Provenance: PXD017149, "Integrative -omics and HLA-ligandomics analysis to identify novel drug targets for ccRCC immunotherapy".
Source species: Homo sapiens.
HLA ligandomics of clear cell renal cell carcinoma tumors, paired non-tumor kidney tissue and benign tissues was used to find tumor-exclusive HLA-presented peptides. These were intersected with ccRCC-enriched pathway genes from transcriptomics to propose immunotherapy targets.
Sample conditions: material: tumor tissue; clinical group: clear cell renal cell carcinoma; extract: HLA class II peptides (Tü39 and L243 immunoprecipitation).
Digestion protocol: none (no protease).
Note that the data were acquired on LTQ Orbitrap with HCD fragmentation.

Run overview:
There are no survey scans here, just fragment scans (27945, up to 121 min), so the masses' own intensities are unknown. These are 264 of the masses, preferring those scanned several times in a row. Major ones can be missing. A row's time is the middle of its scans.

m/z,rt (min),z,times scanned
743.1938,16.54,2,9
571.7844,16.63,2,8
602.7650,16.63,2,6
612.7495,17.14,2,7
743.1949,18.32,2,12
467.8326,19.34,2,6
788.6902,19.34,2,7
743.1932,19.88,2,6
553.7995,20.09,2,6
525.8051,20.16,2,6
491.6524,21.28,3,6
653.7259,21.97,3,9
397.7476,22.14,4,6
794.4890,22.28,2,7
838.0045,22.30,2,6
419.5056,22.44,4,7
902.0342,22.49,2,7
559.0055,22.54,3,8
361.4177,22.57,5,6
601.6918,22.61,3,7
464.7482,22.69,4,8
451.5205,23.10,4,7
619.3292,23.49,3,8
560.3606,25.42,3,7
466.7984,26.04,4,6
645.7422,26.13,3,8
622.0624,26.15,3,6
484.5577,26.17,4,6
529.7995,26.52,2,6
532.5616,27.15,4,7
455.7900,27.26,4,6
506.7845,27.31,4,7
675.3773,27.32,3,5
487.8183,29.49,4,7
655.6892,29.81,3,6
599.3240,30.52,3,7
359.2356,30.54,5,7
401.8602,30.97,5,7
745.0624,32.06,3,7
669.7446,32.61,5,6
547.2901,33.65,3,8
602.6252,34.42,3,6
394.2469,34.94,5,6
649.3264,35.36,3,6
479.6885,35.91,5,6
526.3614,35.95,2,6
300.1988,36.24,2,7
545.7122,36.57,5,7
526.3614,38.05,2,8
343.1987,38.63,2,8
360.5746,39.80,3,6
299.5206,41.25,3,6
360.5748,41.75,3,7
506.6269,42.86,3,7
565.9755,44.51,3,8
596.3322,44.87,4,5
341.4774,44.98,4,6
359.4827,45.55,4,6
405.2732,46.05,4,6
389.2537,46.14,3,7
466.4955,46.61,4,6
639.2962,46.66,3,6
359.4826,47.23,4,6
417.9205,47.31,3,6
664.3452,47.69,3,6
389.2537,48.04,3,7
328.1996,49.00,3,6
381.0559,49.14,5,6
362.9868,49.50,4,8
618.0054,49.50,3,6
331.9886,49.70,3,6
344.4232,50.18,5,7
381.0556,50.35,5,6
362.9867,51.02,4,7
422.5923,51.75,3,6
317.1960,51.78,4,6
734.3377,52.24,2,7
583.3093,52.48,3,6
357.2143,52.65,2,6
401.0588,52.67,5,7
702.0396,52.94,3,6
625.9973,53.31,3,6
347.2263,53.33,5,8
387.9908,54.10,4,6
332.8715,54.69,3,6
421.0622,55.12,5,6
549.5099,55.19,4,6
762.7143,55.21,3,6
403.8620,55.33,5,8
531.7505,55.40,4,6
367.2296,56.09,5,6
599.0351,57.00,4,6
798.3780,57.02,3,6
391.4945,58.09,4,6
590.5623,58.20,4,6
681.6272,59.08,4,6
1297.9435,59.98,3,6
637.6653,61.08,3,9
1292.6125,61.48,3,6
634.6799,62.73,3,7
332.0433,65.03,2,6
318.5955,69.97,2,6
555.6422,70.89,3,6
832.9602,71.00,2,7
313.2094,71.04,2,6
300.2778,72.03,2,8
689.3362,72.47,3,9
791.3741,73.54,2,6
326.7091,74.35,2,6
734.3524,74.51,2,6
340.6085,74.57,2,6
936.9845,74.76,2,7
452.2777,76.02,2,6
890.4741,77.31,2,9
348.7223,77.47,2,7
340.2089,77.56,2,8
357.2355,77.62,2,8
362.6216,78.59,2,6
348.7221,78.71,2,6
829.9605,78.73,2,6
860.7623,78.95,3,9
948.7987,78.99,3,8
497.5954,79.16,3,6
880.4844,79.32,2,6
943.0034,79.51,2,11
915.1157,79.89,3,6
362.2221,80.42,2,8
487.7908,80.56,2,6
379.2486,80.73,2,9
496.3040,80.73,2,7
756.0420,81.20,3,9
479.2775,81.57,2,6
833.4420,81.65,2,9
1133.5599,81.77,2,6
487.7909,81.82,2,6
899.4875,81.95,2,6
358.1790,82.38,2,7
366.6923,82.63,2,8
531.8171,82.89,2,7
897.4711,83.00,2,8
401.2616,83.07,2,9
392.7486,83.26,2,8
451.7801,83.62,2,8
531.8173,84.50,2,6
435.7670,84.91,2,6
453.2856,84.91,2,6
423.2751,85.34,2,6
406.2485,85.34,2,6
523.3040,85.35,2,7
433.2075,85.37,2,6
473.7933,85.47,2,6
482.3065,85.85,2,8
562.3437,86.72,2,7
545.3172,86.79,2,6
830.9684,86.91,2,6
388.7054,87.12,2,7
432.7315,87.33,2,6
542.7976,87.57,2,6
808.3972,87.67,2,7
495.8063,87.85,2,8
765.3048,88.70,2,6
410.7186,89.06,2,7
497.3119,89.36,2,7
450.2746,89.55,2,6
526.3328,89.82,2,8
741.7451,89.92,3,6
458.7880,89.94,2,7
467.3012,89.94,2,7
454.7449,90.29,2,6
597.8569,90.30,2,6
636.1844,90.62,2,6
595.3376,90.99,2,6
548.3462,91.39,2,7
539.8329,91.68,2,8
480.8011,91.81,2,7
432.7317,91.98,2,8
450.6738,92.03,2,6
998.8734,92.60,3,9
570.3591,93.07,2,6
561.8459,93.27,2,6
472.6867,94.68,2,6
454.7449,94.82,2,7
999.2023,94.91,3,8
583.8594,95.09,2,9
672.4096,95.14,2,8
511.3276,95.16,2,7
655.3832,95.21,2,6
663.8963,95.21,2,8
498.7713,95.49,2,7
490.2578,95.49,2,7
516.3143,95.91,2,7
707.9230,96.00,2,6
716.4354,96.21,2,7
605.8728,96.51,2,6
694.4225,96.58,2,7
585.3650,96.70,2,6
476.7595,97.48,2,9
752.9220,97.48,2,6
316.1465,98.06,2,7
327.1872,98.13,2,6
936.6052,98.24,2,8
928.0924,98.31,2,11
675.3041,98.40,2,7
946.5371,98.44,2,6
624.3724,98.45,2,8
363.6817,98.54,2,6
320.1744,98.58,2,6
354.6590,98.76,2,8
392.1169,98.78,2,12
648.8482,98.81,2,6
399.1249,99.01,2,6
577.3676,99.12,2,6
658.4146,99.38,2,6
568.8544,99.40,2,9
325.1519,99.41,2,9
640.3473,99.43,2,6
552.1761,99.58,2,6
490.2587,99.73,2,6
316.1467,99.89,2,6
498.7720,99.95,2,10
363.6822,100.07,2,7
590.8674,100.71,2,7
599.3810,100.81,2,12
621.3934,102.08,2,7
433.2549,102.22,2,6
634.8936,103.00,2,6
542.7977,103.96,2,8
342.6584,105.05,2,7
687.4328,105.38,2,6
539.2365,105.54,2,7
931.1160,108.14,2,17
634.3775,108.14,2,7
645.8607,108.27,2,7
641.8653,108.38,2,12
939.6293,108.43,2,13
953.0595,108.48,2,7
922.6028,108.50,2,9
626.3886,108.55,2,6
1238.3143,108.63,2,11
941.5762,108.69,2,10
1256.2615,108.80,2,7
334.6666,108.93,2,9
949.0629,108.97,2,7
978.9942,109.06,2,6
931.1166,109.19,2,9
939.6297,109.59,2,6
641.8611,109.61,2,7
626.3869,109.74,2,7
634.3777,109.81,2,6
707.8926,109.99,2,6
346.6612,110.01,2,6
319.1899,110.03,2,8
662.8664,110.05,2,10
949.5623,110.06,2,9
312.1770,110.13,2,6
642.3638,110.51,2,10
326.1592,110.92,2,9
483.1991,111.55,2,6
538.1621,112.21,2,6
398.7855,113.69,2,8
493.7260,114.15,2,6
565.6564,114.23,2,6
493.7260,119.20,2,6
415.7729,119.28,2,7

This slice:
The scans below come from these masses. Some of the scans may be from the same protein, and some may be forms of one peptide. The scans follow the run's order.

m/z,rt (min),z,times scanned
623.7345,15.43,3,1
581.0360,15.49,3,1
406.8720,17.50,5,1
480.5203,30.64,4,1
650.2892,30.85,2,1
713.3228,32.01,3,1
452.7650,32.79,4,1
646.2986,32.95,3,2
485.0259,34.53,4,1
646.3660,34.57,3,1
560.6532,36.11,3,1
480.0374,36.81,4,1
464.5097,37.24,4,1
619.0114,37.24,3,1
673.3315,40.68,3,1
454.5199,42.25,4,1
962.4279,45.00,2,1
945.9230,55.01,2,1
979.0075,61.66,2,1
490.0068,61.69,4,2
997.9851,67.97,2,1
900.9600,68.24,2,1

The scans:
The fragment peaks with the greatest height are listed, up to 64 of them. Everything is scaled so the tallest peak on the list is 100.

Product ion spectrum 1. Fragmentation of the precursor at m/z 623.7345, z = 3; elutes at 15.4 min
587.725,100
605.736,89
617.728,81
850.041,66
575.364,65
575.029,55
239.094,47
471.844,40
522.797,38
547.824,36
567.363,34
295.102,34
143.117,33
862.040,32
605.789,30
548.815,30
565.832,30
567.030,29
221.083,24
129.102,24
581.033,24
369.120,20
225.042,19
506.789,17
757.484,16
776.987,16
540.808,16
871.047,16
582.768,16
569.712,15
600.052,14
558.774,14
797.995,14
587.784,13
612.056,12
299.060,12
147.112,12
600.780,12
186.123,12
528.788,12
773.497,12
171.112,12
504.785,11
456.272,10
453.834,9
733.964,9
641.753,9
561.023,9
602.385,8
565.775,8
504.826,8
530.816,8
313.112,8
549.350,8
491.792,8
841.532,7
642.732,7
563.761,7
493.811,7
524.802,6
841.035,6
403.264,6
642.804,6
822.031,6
Top candidate: AVGKNKRLTKGGKKGAKK [fairly high, 90%]
Fragment annotation: 129.102 (y1-H2O) | 143.117 (a2) | 147.112 (y1) | 171.112 (b2) | 403.264 (y4) | 567.030 (y16^3) | 567.363 (y16^3 iso1) | 600.052 (y17^3) | 617.728 (precursor-H2O^3) | 733.964 (b14^2) | 757.484 (y14^2) | 773.497 (y8) | 797.995 (b16^2) | 841.035 (y16-H2O^2) | 841.532 (y16-NH3^2) | 850.041 (y16^2) | 862.040 (b17^2)

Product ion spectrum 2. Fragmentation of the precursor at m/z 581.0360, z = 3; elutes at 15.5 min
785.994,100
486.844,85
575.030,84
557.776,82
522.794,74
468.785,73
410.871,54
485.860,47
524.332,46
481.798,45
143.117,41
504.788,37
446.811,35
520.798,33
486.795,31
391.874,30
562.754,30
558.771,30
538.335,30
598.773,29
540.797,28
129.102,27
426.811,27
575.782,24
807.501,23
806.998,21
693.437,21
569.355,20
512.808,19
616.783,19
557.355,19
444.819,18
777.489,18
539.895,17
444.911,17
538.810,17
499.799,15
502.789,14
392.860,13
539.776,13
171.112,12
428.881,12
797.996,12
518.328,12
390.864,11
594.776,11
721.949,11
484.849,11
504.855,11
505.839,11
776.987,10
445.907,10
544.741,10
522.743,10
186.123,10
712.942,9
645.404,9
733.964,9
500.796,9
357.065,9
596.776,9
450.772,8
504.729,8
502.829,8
Against scan 1, this peptide measures about 128.10 Da lighter. The peaks in common include that scan's b2, b14^2 and b16^2. Moved by the same mass, divided by the ion's charge: scan 1's y8 to 645.404 (y7 here), y14^2 to 693.437 (y13^2 here), y16^2 to 785.994 (y15^2 here), y16^3 to 524.332 (y15^3 here), y17^3 to 557.355 (y16^3 here).
Top candidate: AVGKNKRLTKGGKKGAK [fairly high, 90%]
Fragment annotation: 129.102 (y1-H2O) | 143.117 (a2) | 171.112 (b2) | 524.332 (y15^3) | 557.355 (y16^3) | 575.030 (precursor-H2O^3) | 645.404 (y7) | 693.437 (y13^2) | 733.964 (b14^2) | 776.987 (y15-H2O^2) | 777.489 (y15-NH3^2) | 785.994 (y15^2) | 797.996 (b16^2)

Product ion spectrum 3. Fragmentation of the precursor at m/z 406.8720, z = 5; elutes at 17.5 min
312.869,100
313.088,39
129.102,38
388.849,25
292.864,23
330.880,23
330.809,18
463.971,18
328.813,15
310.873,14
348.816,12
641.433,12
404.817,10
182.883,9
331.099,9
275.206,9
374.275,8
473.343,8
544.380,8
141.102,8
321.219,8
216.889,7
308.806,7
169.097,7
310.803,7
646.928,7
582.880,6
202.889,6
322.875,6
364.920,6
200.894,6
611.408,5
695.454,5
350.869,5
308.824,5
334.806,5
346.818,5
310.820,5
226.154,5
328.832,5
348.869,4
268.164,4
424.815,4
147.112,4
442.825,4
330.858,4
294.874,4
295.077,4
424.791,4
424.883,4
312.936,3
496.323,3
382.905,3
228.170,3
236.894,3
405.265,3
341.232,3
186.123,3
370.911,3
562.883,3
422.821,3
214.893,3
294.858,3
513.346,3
Top candidate: PKGKKAKGKKVAPAPAVVKK [fairly high, 90%]
Fragment annotation: 129.102 (y1-H2O) | 147.112 (y1) | 226.154 (b2) | 275.206 (y2) | 321.219 (y6^2) | 374.275 (y3) | 405.265 (y8^2) | 463.971 (b14^3) | 473.343 (y4) | 496.323 (b15^3) | 544.380 (y5) | 611.408 (b12^2) | 641.433 (y6) | 646.928 (y13^2) | 695.454 (b14^2)

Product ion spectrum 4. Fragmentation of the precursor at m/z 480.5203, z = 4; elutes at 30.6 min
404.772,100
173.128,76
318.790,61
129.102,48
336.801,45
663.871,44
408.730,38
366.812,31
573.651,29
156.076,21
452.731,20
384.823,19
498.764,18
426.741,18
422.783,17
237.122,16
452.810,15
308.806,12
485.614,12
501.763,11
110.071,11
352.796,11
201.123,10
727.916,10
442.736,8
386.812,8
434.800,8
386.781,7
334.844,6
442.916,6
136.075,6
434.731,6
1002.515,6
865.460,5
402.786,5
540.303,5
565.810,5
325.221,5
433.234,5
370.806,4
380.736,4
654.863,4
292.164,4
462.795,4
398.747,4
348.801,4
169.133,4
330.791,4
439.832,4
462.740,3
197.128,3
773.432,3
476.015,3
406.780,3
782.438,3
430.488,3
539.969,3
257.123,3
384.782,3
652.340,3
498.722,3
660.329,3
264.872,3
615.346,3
Top candidate: SITYKPVKHGRPGIGATH [high, 99%]
Fragment annotation: 110.071 (immonium H) | 136.075 (immonium Y) | 156.076 (y1) | 173.128 (a2) | 201.123 (b2) | 257.123 (y2) | 325.221 (internal KPV) | 334.844 (y10^3) | 430.488 (y16^4) | 433.234 (y9^2) | 442.916 (y13^3) | 476.015 (precursor-H2O^4) | 485.614 (y14^3) | 501.763 (y10^2) | 539.969 (y15^3) | 540.303 (y15^3 iso1) | 565.810 (y11^2) | 573.651 (y16^3) | 615.346 (y12^2) | 652.340 (y7) | 654.863 (y13-H2O^2) | 663.871 (y13^2) | 727.916 (y14^2) | 865.460 (y9) | 1002.515 (y10)

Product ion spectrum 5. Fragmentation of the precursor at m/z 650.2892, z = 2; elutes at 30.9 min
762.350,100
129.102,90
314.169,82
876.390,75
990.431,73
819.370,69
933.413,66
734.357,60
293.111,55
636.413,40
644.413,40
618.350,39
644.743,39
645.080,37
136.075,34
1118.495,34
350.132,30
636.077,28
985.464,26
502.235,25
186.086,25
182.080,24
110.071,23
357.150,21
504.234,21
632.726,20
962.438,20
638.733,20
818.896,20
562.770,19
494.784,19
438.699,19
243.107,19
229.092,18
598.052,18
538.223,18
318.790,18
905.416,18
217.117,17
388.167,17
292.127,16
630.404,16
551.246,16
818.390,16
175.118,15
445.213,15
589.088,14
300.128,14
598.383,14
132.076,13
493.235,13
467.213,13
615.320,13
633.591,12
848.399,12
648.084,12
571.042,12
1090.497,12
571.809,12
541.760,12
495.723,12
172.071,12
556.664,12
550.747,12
Top candidate: GGRSSGPYGGGGQY [high, 99%]
Fragment annotation: 136.075 (immonium Y) | 172.071 (internal GGG) | 182.080 (y1) | 229.092 (internal GGGG) | 243.107 (internal GGQ) | 292.127 (y2-H2O) | 293.111 (y2-NH3) | 300.128 (internal GGGQ) | 350.132 (y3-NH3) | 438.699 (b10^2) | 445.213 (b5) | 467.213 (b11^2) | 495.723 (b12^2) | 502.235 (b6) | 538.223 (y6) | 550.747 (b13-H2O^2) | 551.246 (b13-H2O^2 iso1) | 734.357 (a8) | 762.350 (b8) | 819.370 (b9) | 848.399 (a10) | 876.390 (b10) | 905.416 (a11) | 933.413 (b11) | 962.438 (a12) | 990.431 (b12) | 1090.497 (a13) | 1118.495 (b13)

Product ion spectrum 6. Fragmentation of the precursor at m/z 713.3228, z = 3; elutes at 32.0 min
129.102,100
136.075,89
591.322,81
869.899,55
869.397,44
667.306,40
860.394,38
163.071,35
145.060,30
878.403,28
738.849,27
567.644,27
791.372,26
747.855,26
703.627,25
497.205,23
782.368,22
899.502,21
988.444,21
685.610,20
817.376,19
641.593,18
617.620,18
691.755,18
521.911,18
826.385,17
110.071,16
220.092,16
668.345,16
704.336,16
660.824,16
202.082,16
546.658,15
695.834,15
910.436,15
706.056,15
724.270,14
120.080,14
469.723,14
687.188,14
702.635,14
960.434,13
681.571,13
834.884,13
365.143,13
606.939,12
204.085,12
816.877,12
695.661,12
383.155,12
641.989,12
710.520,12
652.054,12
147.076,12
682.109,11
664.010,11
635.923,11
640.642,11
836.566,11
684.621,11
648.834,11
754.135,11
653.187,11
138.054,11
Top candidate: FAKPRNQGGYGGSSSSSSYGSG [fairly high, 90%]
Fragment annotation: 120.080 (immonium F) | 136.075 (immonium Y) | 145.060 (y2-H2O) | 163.071 (y2) | 202.082 (y3-H2O) | 220.092 (y3) | 365.143 (y4-H2O) | 383.155 (y4) | 660.824 (b13^2) | 704.336 (b14^2) | 738.849 (b15-H2O^2) | 747.855 (b15^2) | 782.368 (b16-H2O^2) | 791.372 (b16^2) | 834.884 (b17^2) | 869.397 (b18-H2O^2) | 869.899 (b18-H2O^2 iso1) | 878.403 (b18^2) | 988.444 (b20^2)

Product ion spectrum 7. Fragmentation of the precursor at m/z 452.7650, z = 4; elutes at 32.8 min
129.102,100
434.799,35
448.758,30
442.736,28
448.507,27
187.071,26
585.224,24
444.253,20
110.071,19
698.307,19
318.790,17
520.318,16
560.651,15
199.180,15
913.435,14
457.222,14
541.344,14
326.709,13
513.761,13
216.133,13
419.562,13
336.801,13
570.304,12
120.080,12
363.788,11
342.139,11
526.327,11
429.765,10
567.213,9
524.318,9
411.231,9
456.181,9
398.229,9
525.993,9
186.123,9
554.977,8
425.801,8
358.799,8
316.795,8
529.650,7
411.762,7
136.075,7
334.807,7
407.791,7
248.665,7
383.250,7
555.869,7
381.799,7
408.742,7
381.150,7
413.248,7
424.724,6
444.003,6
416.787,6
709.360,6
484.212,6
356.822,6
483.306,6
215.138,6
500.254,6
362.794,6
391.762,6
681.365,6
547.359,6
Top candidate: KGKNIKIISKIENHEG [high, 99%]
Fragment annotation: 110.071 (immonium H) | 186.123 (b2) | 187.071 (y2-H2O) | 326.709 (b6-NH3^2) | 342.139 (y3) | 381.150 (internal ENH) | 383.250 (b7-NH3^2) | 391.762 (b7^2) | 411.231 (b4-NH3) | 413.248 (internal GKNI) | 448.507 (precursor-NH3^4) | 448.758 (precursor-NH3^4 iso1) | 456.181 (y4) | 457.222 (y8^2) | 483.306 (b9-NH3^2) | 513.761 (y9^2) | 524.318 (b5-NH3) | 541.344 (b5) | 547.359 (b10-NH3^2) | 555.869 (b10^2) | 560.651 (y15^3) | 567.213 (y5-H2O) | 570.304 (y10^2) | 585.224 (y5) | 698.307 (y6) | 913.435 (y8)

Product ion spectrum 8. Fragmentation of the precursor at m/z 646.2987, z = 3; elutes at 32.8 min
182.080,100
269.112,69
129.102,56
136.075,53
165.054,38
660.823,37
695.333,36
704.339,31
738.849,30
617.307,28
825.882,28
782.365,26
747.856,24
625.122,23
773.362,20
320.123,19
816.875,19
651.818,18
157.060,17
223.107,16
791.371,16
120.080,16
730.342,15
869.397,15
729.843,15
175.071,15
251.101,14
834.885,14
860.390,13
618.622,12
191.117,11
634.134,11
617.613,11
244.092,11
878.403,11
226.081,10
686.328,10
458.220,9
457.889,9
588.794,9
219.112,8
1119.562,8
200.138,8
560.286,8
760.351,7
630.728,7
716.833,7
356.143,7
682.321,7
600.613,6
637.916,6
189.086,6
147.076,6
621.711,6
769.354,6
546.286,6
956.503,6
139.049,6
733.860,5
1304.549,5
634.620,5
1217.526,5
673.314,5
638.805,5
Compared with scan 6, this peptide measures about 201.07 Da lighter. The peaks in common include scan 6's b13^2, b14^2, b15^2, b16^2, b17^2 and b18^2. Shifted by that mass: that scan's y4 to 182.080 (y1 here).
Top candidate: FAKPRNQGGYGGSSSSSSY [high, 99%]
Fragment annotation: 120.080 (immonium F) | 136.075 (immonium Y) | 147.076 (internal SS-CO) | 157.060 (internal SS-H2O) | 175.071 (internal SS) | 182.080 (y1) | 191.117 (a2) | 200.138 (internal AK) | 219.112 (b2) | 251.101 (y2-H2O) | 269.112 (y2) | 356.143 (y3) | 560.286 (b10^2) | 588.794 (b11^2) | 617.307 (b12^2) | 651.818 (b13-H2O^2) | 660.823 (b13^2) | 695.333 (b14-H2O^2) | 704.339 (b14^2) | 738.849 (b15-H2O^2) | 747.856 (b15^2) | 782.365 (b16-H2O^2) | 791.371 (b16^2) | 825.882 (b17-H2O^2) | 834.885 (b17^2) | 869.397 (b18-H2O^2) | 878.403 (b18^2) | 956.503 (b9) | 1119.562 (b10)

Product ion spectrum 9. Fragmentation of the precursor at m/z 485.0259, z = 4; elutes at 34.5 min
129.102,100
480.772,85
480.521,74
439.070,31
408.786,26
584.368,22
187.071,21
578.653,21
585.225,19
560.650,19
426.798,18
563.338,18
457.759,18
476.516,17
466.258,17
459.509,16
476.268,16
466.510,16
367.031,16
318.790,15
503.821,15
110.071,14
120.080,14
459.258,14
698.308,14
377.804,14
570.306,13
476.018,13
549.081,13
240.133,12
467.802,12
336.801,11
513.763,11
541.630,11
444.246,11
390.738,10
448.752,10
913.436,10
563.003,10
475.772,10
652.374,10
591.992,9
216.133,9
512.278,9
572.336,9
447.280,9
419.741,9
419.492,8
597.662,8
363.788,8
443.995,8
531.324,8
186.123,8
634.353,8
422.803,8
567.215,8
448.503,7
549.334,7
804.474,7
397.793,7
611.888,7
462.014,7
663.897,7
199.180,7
Compared with scan 7, this peptide measures about 129.04 Da heavier. Recurring here: scan 7's y5, y6, y8, y9^2, y10^2 and y15^3.
Top candidate: EKGKNIKIISKIENHEG [fairly high, 90%]
Fragment annotation: 110.071 (immonium H) | 187.071 (y2-H2O) | 240.133 (b2-H2O) | 390.738 (b7-H2O^2) | 447.280 (b8-H2O^2) | 480.521 (precursor-H2O^4) | 480.772 (precursor-NH3^4) | 503.821 (b9-H2O^2) | 513.763 (y9^2) | 560.650 (y15^3) | 567.215 (y5-H2O) | 570.306 (y10^2) | 585.225 (y5) | 634.353 (y11^2) | 652.374 (b6-H2O) | 698.308 (y6) | 913.436 (y8)

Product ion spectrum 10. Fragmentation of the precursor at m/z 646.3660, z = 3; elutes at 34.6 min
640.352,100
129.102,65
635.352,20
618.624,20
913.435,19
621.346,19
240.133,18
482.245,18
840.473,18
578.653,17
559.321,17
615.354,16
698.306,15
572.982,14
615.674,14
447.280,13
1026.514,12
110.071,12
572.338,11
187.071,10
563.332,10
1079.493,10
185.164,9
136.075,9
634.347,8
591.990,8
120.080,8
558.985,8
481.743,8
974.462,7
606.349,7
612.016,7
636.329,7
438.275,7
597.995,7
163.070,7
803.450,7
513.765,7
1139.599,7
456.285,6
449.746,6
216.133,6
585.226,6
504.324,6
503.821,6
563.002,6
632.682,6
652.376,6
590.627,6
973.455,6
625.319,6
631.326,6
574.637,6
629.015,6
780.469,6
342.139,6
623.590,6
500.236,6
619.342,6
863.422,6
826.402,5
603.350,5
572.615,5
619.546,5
The same neutral mass as scan 9, at another charge and at about the same time. The peaks in common include that scan's y5, y6, y8, y9^2 and y11^2.
Top candidate: EKGKNIKIISKIENHEG [high, 99%]
Fragment annotation: 110.071 (immonium H) | 187.071 (y2-H2O) | 240.133 (b2-H2O) | 342.139 (y3) | 447.280 (b8-H2O^2) | 456.285 (b8^2) | 503.821 (b9-H2O^2) | 504.324 (b9-H2O^2 iso1) | 513.765 (y9^2) | 585.226 (y5) | 603.350 (y16^3) | 634.347 (y11^2) | 640.352 (precursor-H2O^3) | 652.376 (b6-H2O) | 698.306 (y6) | 780.469 (b7-H2O) | 803.450 (y14-NH3^2) | 826.402 (y7) | 840.473 (y15^2) | 913.435 (y8) | 1026.514 (y9) | 1139.599 (y10)

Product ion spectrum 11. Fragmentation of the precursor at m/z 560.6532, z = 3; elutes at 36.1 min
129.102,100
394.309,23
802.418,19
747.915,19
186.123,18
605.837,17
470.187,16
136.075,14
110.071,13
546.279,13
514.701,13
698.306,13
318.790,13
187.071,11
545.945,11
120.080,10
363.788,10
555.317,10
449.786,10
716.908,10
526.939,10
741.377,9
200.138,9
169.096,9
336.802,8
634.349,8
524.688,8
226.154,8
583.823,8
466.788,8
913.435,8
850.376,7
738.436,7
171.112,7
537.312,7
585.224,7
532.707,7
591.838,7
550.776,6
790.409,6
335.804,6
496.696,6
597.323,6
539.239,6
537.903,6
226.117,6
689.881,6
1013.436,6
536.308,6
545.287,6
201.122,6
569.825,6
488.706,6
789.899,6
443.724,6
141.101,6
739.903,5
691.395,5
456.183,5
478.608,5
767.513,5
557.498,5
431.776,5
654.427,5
Relative to scan 7, this peptide measures about 128.09 Da lighter. The peaks in common include that scan's y4, y5, y6 and y8.
Top candidate: GKNIKIISKIENHEG [high, 99%]
Fragment annotation: 110.071 (immonium H) | 169.096 (b2-NH3) | 186.123 (b2) | 187.071 (y2-H2O) | 456.183 (y4) | 585.224 (y5) | 634.349 (y11^2) | 654.427 (b6) | 698.306 (y6) | 738.436 (b13^2) | 747.915 (y13^2) | 767.513 (b7) | 913.435 (y8)

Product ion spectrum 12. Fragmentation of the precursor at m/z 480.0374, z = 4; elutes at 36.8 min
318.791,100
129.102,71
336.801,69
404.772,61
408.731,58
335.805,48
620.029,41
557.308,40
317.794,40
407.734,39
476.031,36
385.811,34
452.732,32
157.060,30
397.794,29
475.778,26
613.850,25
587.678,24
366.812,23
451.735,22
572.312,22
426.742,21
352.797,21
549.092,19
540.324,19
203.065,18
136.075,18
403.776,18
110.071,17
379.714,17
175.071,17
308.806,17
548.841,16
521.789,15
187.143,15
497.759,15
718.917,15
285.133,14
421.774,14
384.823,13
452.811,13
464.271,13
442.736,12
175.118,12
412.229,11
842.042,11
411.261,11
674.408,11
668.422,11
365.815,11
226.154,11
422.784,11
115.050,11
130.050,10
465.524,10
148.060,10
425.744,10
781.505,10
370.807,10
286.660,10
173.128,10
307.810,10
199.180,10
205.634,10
Top candidate: RPRAPIIAVTRNPQTAR [high, 99%]
Fragment annotation: 175.118 (y1) | 205.634 (b3^2) | 286.660 (y5^2) | 411.261 (b11^3) | 464.271 (b4-NH3) | 475.778 (precursor-NH3^4) | 476.031 (precursor-NH3^4 iso1) | 521.789 (y9^2) | 557.308 (y10^2) | 572.312 (y5) | 587.678 (y16^3) | 613.850 (y11^2) | 674.408 (b6-NH3) | 718.917 (y13^2)
Probably co-isolated: SDPKFHPLHSKIIIIKKGHAK, 5+, precursor 479.69. Ions: 203.065 (b2) | 412.229 (y4) | 540.324 (y5) | 668.422 (y6) | 781.505 (y7)

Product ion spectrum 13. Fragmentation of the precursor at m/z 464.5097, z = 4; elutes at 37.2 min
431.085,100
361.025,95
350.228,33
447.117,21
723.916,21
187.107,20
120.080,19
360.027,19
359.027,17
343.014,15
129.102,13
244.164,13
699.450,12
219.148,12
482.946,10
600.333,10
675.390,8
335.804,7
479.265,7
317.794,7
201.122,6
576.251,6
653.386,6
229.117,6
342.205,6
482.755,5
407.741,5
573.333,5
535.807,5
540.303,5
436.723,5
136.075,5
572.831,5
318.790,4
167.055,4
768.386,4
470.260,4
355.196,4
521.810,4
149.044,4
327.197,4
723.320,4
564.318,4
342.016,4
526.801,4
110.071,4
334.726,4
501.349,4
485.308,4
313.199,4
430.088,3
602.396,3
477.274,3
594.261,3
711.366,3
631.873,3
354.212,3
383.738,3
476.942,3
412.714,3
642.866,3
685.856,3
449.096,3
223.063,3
Top candidate: EKRPKNFGIGQDIQPK [fairly high, 90%]
Fragment annotation: 120.080 (immonium F) | 129.102 (y1-H2O) | 244.164 (y2) | 354.212 (y3-H2O) | 355.196 (y3-NH3) | 470.260 (b8-H2O^2) | 479.265 (b8^2) | 485.308 (y4) | 526.801 (b9-H2O^2) | 535.807 (b9^2) | 564.318 (b10^2) | 600.333 (y5) | 685.856 (b12^2) | 711.366 (y6-NH3) | 768.386 (y7-NH3)

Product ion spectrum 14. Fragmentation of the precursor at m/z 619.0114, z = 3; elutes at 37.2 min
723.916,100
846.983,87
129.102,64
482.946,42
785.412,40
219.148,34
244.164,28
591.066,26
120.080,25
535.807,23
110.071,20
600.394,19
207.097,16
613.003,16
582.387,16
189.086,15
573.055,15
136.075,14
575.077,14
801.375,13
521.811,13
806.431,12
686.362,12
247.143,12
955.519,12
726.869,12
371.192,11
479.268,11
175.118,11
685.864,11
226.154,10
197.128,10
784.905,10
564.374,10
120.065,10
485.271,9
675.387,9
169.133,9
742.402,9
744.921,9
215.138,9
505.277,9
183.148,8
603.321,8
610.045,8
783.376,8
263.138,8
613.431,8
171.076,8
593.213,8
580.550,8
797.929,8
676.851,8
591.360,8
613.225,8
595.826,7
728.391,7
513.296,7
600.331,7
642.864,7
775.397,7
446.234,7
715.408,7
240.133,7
The same neutral mass as scan 13, in a different charge state and at about the same time. Shared peaks include that scan's b8^2, b9^2, b12^2, y2 and y5.
Top candidate: EKRPKNFGIGQDIQPK [high, 99%]
Fragment annotation: 120.080 (immonium F) | 129.102 (y1-H2O) | 226.154 (y2-H2O) | 240.133 (b2-H2O) | 244.164 (y2) | 479.268 (b8^2) | 535.807 (b9^2) | 600.331 (y5) | 613.003 (precursor-H2O^3) | 676.851 (b12-H2O^2) | 685.864 (b12^2) | 686.362 (b12^2 iso1) | 728.391 (y6) | 742.402 (b13^2) | 785.412 (y7) | 806.431 (b14^2) | 955.519 (y9)

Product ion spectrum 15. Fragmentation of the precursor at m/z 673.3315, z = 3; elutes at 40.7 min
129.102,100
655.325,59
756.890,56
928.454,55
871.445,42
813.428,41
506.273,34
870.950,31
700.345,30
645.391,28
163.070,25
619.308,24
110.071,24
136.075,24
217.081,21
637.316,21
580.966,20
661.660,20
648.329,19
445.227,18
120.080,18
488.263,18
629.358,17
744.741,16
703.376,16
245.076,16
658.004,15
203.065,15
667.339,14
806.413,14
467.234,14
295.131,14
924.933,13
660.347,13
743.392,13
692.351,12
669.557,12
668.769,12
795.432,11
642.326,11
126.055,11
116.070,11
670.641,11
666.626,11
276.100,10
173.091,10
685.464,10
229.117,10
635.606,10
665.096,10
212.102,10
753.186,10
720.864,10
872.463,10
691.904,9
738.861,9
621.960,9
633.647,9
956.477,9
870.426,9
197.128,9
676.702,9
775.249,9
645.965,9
Top candidate: DESGKGKGIAGRQDILDDSG [fairly high, 90%]
Fragment annotation: 163.070 (y2) | 217.081 (a2) | 245.076 (b2) | 700.345 (b14^2) | 756.890 (b15^2) | 806.413 (y16-H2O^2) | 813.428 (b16^2) | 870.950 (b17^2) | 871.445 (b17^2 iso1) | 928.454 (b18^2)

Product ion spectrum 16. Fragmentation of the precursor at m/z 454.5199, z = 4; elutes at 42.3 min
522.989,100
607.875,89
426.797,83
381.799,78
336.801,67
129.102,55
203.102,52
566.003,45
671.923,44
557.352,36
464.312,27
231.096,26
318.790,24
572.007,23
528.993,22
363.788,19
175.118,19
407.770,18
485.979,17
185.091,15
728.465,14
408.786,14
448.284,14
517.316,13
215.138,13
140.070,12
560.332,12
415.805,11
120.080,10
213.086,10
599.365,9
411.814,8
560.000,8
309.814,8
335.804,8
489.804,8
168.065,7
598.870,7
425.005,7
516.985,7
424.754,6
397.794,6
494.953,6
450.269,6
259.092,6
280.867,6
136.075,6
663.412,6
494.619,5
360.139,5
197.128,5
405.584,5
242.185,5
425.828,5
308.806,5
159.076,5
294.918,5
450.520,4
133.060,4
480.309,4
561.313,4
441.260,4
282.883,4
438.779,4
Top candidate: TEELKTWIKRVQKR [high, 99%]
Fragment annotation: 175.118 (y1) | 203.102 (a2) | 213.086 (b2-H2O) | 231.096 (b2) | 360.139 (b3) | 405.584 (y9^3) | 407.770 (y6^2) | 448.284 (y10^3) | 464.312 (y7^2) | 485.979 (y11^3) | 528.993 (y12^3) | 557.352 (y8^2) | 572.007 (y13^3) | 598.870 (y9-H2O^2) | 599.365 (y9-NH3^2) | 607.875 (y9^2) | 663.412 (y10-NH3^2) | 671.923 (y10^2) | 728.465 (y11^2)

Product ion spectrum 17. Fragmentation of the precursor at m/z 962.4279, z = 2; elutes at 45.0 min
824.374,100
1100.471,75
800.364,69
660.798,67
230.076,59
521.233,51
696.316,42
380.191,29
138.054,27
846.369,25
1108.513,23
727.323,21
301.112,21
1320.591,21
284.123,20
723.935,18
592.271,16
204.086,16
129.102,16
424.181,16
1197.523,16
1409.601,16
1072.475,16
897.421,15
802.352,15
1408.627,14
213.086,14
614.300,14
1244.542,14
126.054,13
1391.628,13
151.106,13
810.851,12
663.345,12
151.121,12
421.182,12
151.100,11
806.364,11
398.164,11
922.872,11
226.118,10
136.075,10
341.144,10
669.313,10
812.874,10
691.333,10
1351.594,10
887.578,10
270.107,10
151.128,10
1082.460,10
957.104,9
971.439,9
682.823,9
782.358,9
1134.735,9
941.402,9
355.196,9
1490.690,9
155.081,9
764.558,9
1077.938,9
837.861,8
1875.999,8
Top candidate: DGGAPGPQPHGEPPGGPDAVD [high, 99%]
Fragment annotation: 226.118 (internal GAP) | 230.076 (b3) | 270.107 (internal GPD) | 284.123 (internal GEP) | 301.112 (b4) | 341.144 (internal GPDA) | 380.191 (internal PGPQ) | 398.164 (b5) | 421.182 (internal PHGE) | 424.181 (internal PGGPD) | 521.233 (internal PPGGPD) | 614.300 (internal PGPQPH) | 727.323 (y8) | 806.364 (y9-H2O) | 810.851 (b18^2) | 824.374 (y9) | 837.861 (b19-NH3^2) | 846.369 (b19^2) | 1072.475 (a12) | 1082.460 (b12-H2O) | 1100.471 (b12) | 1197.523 (b13) | 1244.542 (y13) | 1351.594 (b15) | 1408.627 (b16)

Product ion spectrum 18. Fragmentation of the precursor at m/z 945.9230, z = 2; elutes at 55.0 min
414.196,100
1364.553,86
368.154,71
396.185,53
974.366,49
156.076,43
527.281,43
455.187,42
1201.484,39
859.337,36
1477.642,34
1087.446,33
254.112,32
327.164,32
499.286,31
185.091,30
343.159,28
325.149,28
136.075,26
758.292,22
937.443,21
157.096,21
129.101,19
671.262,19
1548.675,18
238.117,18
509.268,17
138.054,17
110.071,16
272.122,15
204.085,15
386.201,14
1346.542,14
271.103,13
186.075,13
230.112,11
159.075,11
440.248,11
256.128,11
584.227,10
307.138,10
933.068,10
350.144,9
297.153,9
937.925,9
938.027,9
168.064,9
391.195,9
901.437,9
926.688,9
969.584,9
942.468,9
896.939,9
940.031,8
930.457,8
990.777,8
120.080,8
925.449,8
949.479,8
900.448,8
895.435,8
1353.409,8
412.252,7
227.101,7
Top candidate: SPSAAIYNIDTSSESPDH [high, 99%]
Fragment annotation: 110.071 (immonium H) | 136.075 (immonium Y) | 156.076 (y1) | 157.096 (a2) | 159.075 (internal SA) | 185.091 (b2) | 230.112 (internal SAA) | 238.117 (internal PSA-H2O) | 254.112 (b3-H2O) | 256.128 (internal PSA) | 271.103 (y2) | 272.122 (b3) | 325.149 (b4-H2O) | 327.164 (internal PSAA) | 343.159 (b4) | 350.144 (y3-H2O) | 368.154 (y3) | 386.201 (a5) | 391.195 (internal IYN) | 396.185 (b5-H2O) | 414.196 (b5) | 440.248 (internal PSAAI) | 455.187 (y4) | 499.286 (a6) | 509.268 (b6-H2O) | 527.281 (b6) | 584.227 (y5) | 671.262 (y6) | 758.292 (y7) | 859.337 (y8) | 900.448 (b9-NH3) | 974.366 (y9) | 1087.446 (y10) | 1201.484 (y11) | 1346.542 (y12-H2O) | 1364.553 (y12) | 1477.642 (y13) | 1548.675 (y14)

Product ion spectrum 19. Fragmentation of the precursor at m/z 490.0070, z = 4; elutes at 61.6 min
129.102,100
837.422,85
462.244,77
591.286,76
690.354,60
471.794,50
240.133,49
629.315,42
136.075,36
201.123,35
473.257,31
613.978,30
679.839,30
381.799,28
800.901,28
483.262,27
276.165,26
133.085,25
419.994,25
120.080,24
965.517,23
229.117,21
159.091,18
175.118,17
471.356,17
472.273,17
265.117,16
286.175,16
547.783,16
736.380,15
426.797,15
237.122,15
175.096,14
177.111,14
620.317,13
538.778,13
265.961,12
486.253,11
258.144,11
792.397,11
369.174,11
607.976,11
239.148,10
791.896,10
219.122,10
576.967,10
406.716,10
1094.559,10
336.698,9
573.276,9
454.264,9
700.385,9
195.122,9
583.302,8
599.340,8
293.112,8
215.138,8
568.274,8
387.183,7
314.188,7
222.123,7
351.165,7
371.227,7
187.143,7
Top candidate: VEKELTYEKFVEWTR [high, 99%]
Fragment annotation: 120.080 (immonium F) | 136.075 (immonium Y) | 159.091 (immonium W) | 175.118 (y1) | 187.143 (internal LT-CO) | 201.123 (a2) | 215.138 (internal LT) | 229.117 (b2) | 237.122 (internal TY-CO) | 240.133 (internal EK-H2O) | 258.144 (internal EK) | 265.117 (internal TY) | 276.165 (y2) | 293.112 (internal YE) | 369.174 (internal EKE-H2O) | 371.227 (internal KEL) | 387.183 (internal EKE) | 462.244 (y3) | 472.273 (internal KELT) | 483.262 (y7^2) | 486.253 (b4) | 538.778 (y8-H2O^2) | 547.783 (y8^2) | 568.274 (internal YEKF) | 573.276 (y4-H2O) | 576.967 (y13^3) | 591.286 (y4) | 599.340 (b5) | 629.315 (y9^2) | 679.839 (y10^2) | 690.354 (y5) | 700.385 (b6) | 736.380 (y11^2) | 791.896 (y12-H2O^2) | 792.397 (y12-H2O^2 iso1) | 800.901 (y12^2) | 837.422 (y6) | 965.517 (y7) | 1094.559 (y8)

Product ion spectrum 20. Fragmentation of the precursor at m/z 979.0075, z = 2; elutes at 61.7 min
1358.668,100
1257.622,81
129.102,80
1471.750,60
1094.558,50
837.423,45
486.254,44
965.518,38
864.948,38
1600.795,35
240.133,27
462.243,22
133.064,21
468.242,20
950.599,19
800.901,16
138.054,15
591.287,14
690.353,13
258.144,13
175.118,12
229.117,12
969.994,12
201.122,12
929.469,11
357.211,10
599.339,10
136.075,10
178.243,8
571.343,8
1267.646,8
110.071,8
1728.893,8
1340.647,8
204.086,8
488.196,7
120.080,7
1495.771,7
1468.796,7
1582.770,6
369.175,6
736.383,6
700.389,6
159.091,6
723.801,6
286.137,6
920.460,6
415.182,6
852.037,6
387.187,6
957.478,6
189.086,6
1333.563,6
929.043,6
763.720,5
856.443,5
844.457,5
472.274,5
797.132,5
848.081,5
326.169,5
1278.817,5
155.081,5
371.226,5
The same neutral mass as scan 19, in a different charge state and at about the same time. Recurring here: scan 19's y3, y4, y5, y6, y7, y8, y11^2 and y12^2.
Top candidate: VEKELTYEKFVEWTR [high, 99%]
Fragment annotation: 120.080 (immonium F) | 136.075 (immonium Y) | 159.091 (immonium W) | 175.118 (y1) | 201.122 (a2) | 229.117 (b2) | 240.133 (internal EK-H2O) | 258.144 (internal EK) | 357.211 (b3) | 369.175 (internal EKE-H2O) | 371.226 (internal KEL) | 387.187 (internal EKE) | 462.243 (y3) | 468.242 (b4-H2O) | 472.274 (internal KELT) | 486.254 (b4) | 571.343 (a5) | 591.287 (y4) | 599.339 (b5) | 690.353 (y5) | 700.389 (b6) | 736.383 (y11^2) | 800.901 (y12^2) | 837.423 (y6) | 864.948 (y13^2) | 920.460 (y14-H2O^2) | 929.469 (y14^2) | 965.518 (y7) | 969.994 (precursor-H2O^2) | 1094.558 (y8) | 1257.622 (y9) | 1267.646 (b10) | 1340.647 (y10-H2O) | 1358.668 (y10) | 1471.750 (y11) | 1495.771 (b12) | 1582.770 (y12-H2O) | 1600.795 (y12) | 1728.893 (y13)

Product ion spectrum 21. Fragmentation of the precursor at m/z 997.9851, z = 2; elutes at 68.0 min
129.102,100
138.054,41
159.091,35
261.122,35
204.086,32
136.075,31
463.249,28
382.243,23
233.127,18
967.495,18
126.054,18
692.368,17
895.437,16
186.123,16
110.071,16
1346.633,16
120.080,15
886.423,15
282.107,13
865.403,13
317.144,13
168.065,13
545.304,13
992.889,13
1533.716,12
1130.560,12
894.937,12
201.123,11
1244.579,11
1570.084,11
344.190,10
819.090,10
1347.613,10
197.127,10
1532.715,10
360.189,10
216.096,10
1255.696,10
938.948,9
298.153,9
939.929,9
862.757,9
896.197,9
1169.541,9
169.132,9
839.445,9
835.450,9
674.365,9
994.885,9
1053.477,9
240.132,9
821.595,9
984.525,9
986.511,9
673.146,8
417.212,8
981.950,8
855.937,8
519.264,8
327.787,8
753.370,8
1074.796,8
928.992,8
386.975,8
Top candidate: YPVGKFFQYDTWKQST [high, 99%]
Fragment annotation: 120.080 (immonium F) | 136.075 (immonium Y) | 159.091 (immonium W) | 233.127 (a2) | 261.122 (b2) | 317.144 (y3-H2O) | 344.190 (internal KQS) | 360.189 (b3) | 382.243 (internal PVGK) | 417.212 (b4) | 463.249 (y4) | 545.304 (b5) | 674.365 (b6-H2O) | 692.368 (b6) | 839.445 (b7) | 865.403 (y7) | 886.423 (b14-NH3^2) | 894.937 (b14^2) | 895.437 (b14^2 iso1) | 967.495 (b8) | 1130.560 (b9) | 1346.633 (b11) | 1532.715 (b12) | 1533.716 (b12 iso1)

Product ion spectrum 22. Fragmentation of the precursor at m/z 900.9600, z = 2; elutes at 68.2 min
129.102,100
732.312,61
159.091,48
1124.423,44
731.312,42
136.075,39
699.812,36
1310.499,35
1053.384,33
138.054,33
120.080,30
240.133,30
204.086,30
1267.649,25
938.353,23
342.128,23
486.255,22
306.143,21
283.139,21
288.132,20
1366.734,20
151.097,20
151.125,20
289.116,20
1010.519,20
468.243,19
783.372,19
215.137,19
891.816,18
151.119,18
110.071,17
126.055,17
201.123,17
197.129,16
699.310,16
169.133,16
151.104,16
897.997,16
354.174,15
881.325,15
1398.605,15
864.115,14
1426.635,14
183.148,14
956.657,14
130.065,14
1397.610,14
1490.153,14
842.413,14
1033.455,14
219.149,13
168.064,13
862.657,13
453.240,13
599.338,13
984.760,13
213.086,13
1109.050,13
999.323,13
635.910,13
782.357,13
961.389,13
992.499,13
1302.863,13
Relative to scan 19, the neutral mass is about 156.09 Da lighter. Recurring here: that scan's b4 and b5. Shifted by that mass: that scan's y3 to 306.143 (y2 here).
Top candidate: VEKELTYEKFVEWT [fairly high, 90%]
Fragment annotation: 120.080 (immonium F) | 136.075 (immonium Y) | 159.091 (immonium W) | 201.123 (a2) | 288.132 (y2-H2O) | 306.143 (y2) | 468.243 (b4-H2O) | 486.255 (b4) | 599.338 (b5) | 842.413 (y13-H2O^2) | 992.499 (b8) | 1267.649 (b10) | 1366.734 (b11)

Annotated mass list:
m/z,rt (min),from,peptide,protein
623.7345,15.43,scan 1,AVGKNKRLTKGGKKGAKK,RPS3A
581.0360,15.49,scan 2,AVGKNKRLTKGGKKGAK,RPS3A
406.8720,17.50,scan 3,PKGKKAKGKKVAPAPAVVKK,RPL7A
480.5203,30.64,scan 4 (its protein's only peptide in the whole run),SITYKPVKHGRPGIGATH,RPS15 (rests on one peptide)
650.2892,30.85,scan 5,GGRSSGPYGGGGQY,HNRNPA1 (or a close relative)
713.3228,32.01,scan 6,FAKPRNQGGYGGSSSSSSYGSG,HNRNPA1 (or a close relative)
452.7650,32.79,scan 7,KGKNIKIISKIENHEG,PKM
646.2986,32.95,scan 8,FAKPRNQGGYGGSSSSSSY,HNRNPA1 (or a close relative)
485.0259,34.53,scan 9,EKGKNIKIISKIENHEG,PKM
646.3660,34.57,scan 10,EKGKNIKIISKIENHEG,PKM
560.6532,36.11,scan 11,GKNIKIISKIENHEG,PKM
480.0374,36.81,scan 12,RPRAPIIAVTRNPQTAR,PKM
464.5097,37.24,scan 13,EKRPKNFGIGQDIQPK,RPL7A
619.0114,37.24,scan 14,EKRPKNFGIGQDIQPK,RPL7A
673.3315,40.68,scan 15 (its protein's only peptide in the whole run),DESGKGKGIAGRQDILDDSG,TPPP3 (rests on one peptide)
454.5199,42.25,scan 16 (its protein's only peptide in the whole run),TEELKTWIKRVQKR,RCN1 (rests on one peptide)
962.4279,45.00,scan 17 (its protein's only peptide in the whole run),DGGAPGPQPHGEPPGGPDAVD,CLTA (rests on one peptide)
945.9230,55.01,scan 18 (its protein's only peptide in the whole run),SPSAAIYNIDTSSESPDH,FASN (rests on one peptide)
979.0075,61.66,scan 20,VEKELTYEKFVEWTR,SERPINB6
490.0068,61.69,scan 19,VEKELTYEKFVEWTR,SERPINB6
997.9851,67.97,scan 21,YPVGKFFQYDTWKQST,IGF2
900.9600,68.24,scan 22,VEKELTYEKFVEWT,SERPINB6

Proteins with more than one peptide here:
- Scans 1 and 2: 2 peptides of Small ribosomal subunit protein eS1 (RPS3A, P61247). These scans cover residues 2-19 of its 264 residues.
- Scans 3, 13 and 14: 2 peptides of Large ribosomal subunit protein eL8 (RPL7A, P62424). These scans cover residues 2-21 and 33-48 of its 266 residues.
- Scans 5, 6 and 8: 3 peptides of Heterogeneous nuclear ribonucleoprotein A1 (HNRNPA1, P09651). These scans cover residues 334-369 of its 372 residues. Each could also come from a close relative.
- Scans 7, 9, 10, 11 and 12: 4 peptides of Pyruvate kinase PKM (PKM, P14618). These scans cover residues 260-276 and 445-461 of its 531 residues.
- Scans 19, 20 and 22: 2 peptides of Serpin B6 (SERPINB6, P35237). These scans cover residues 244-258 of its 376 residues.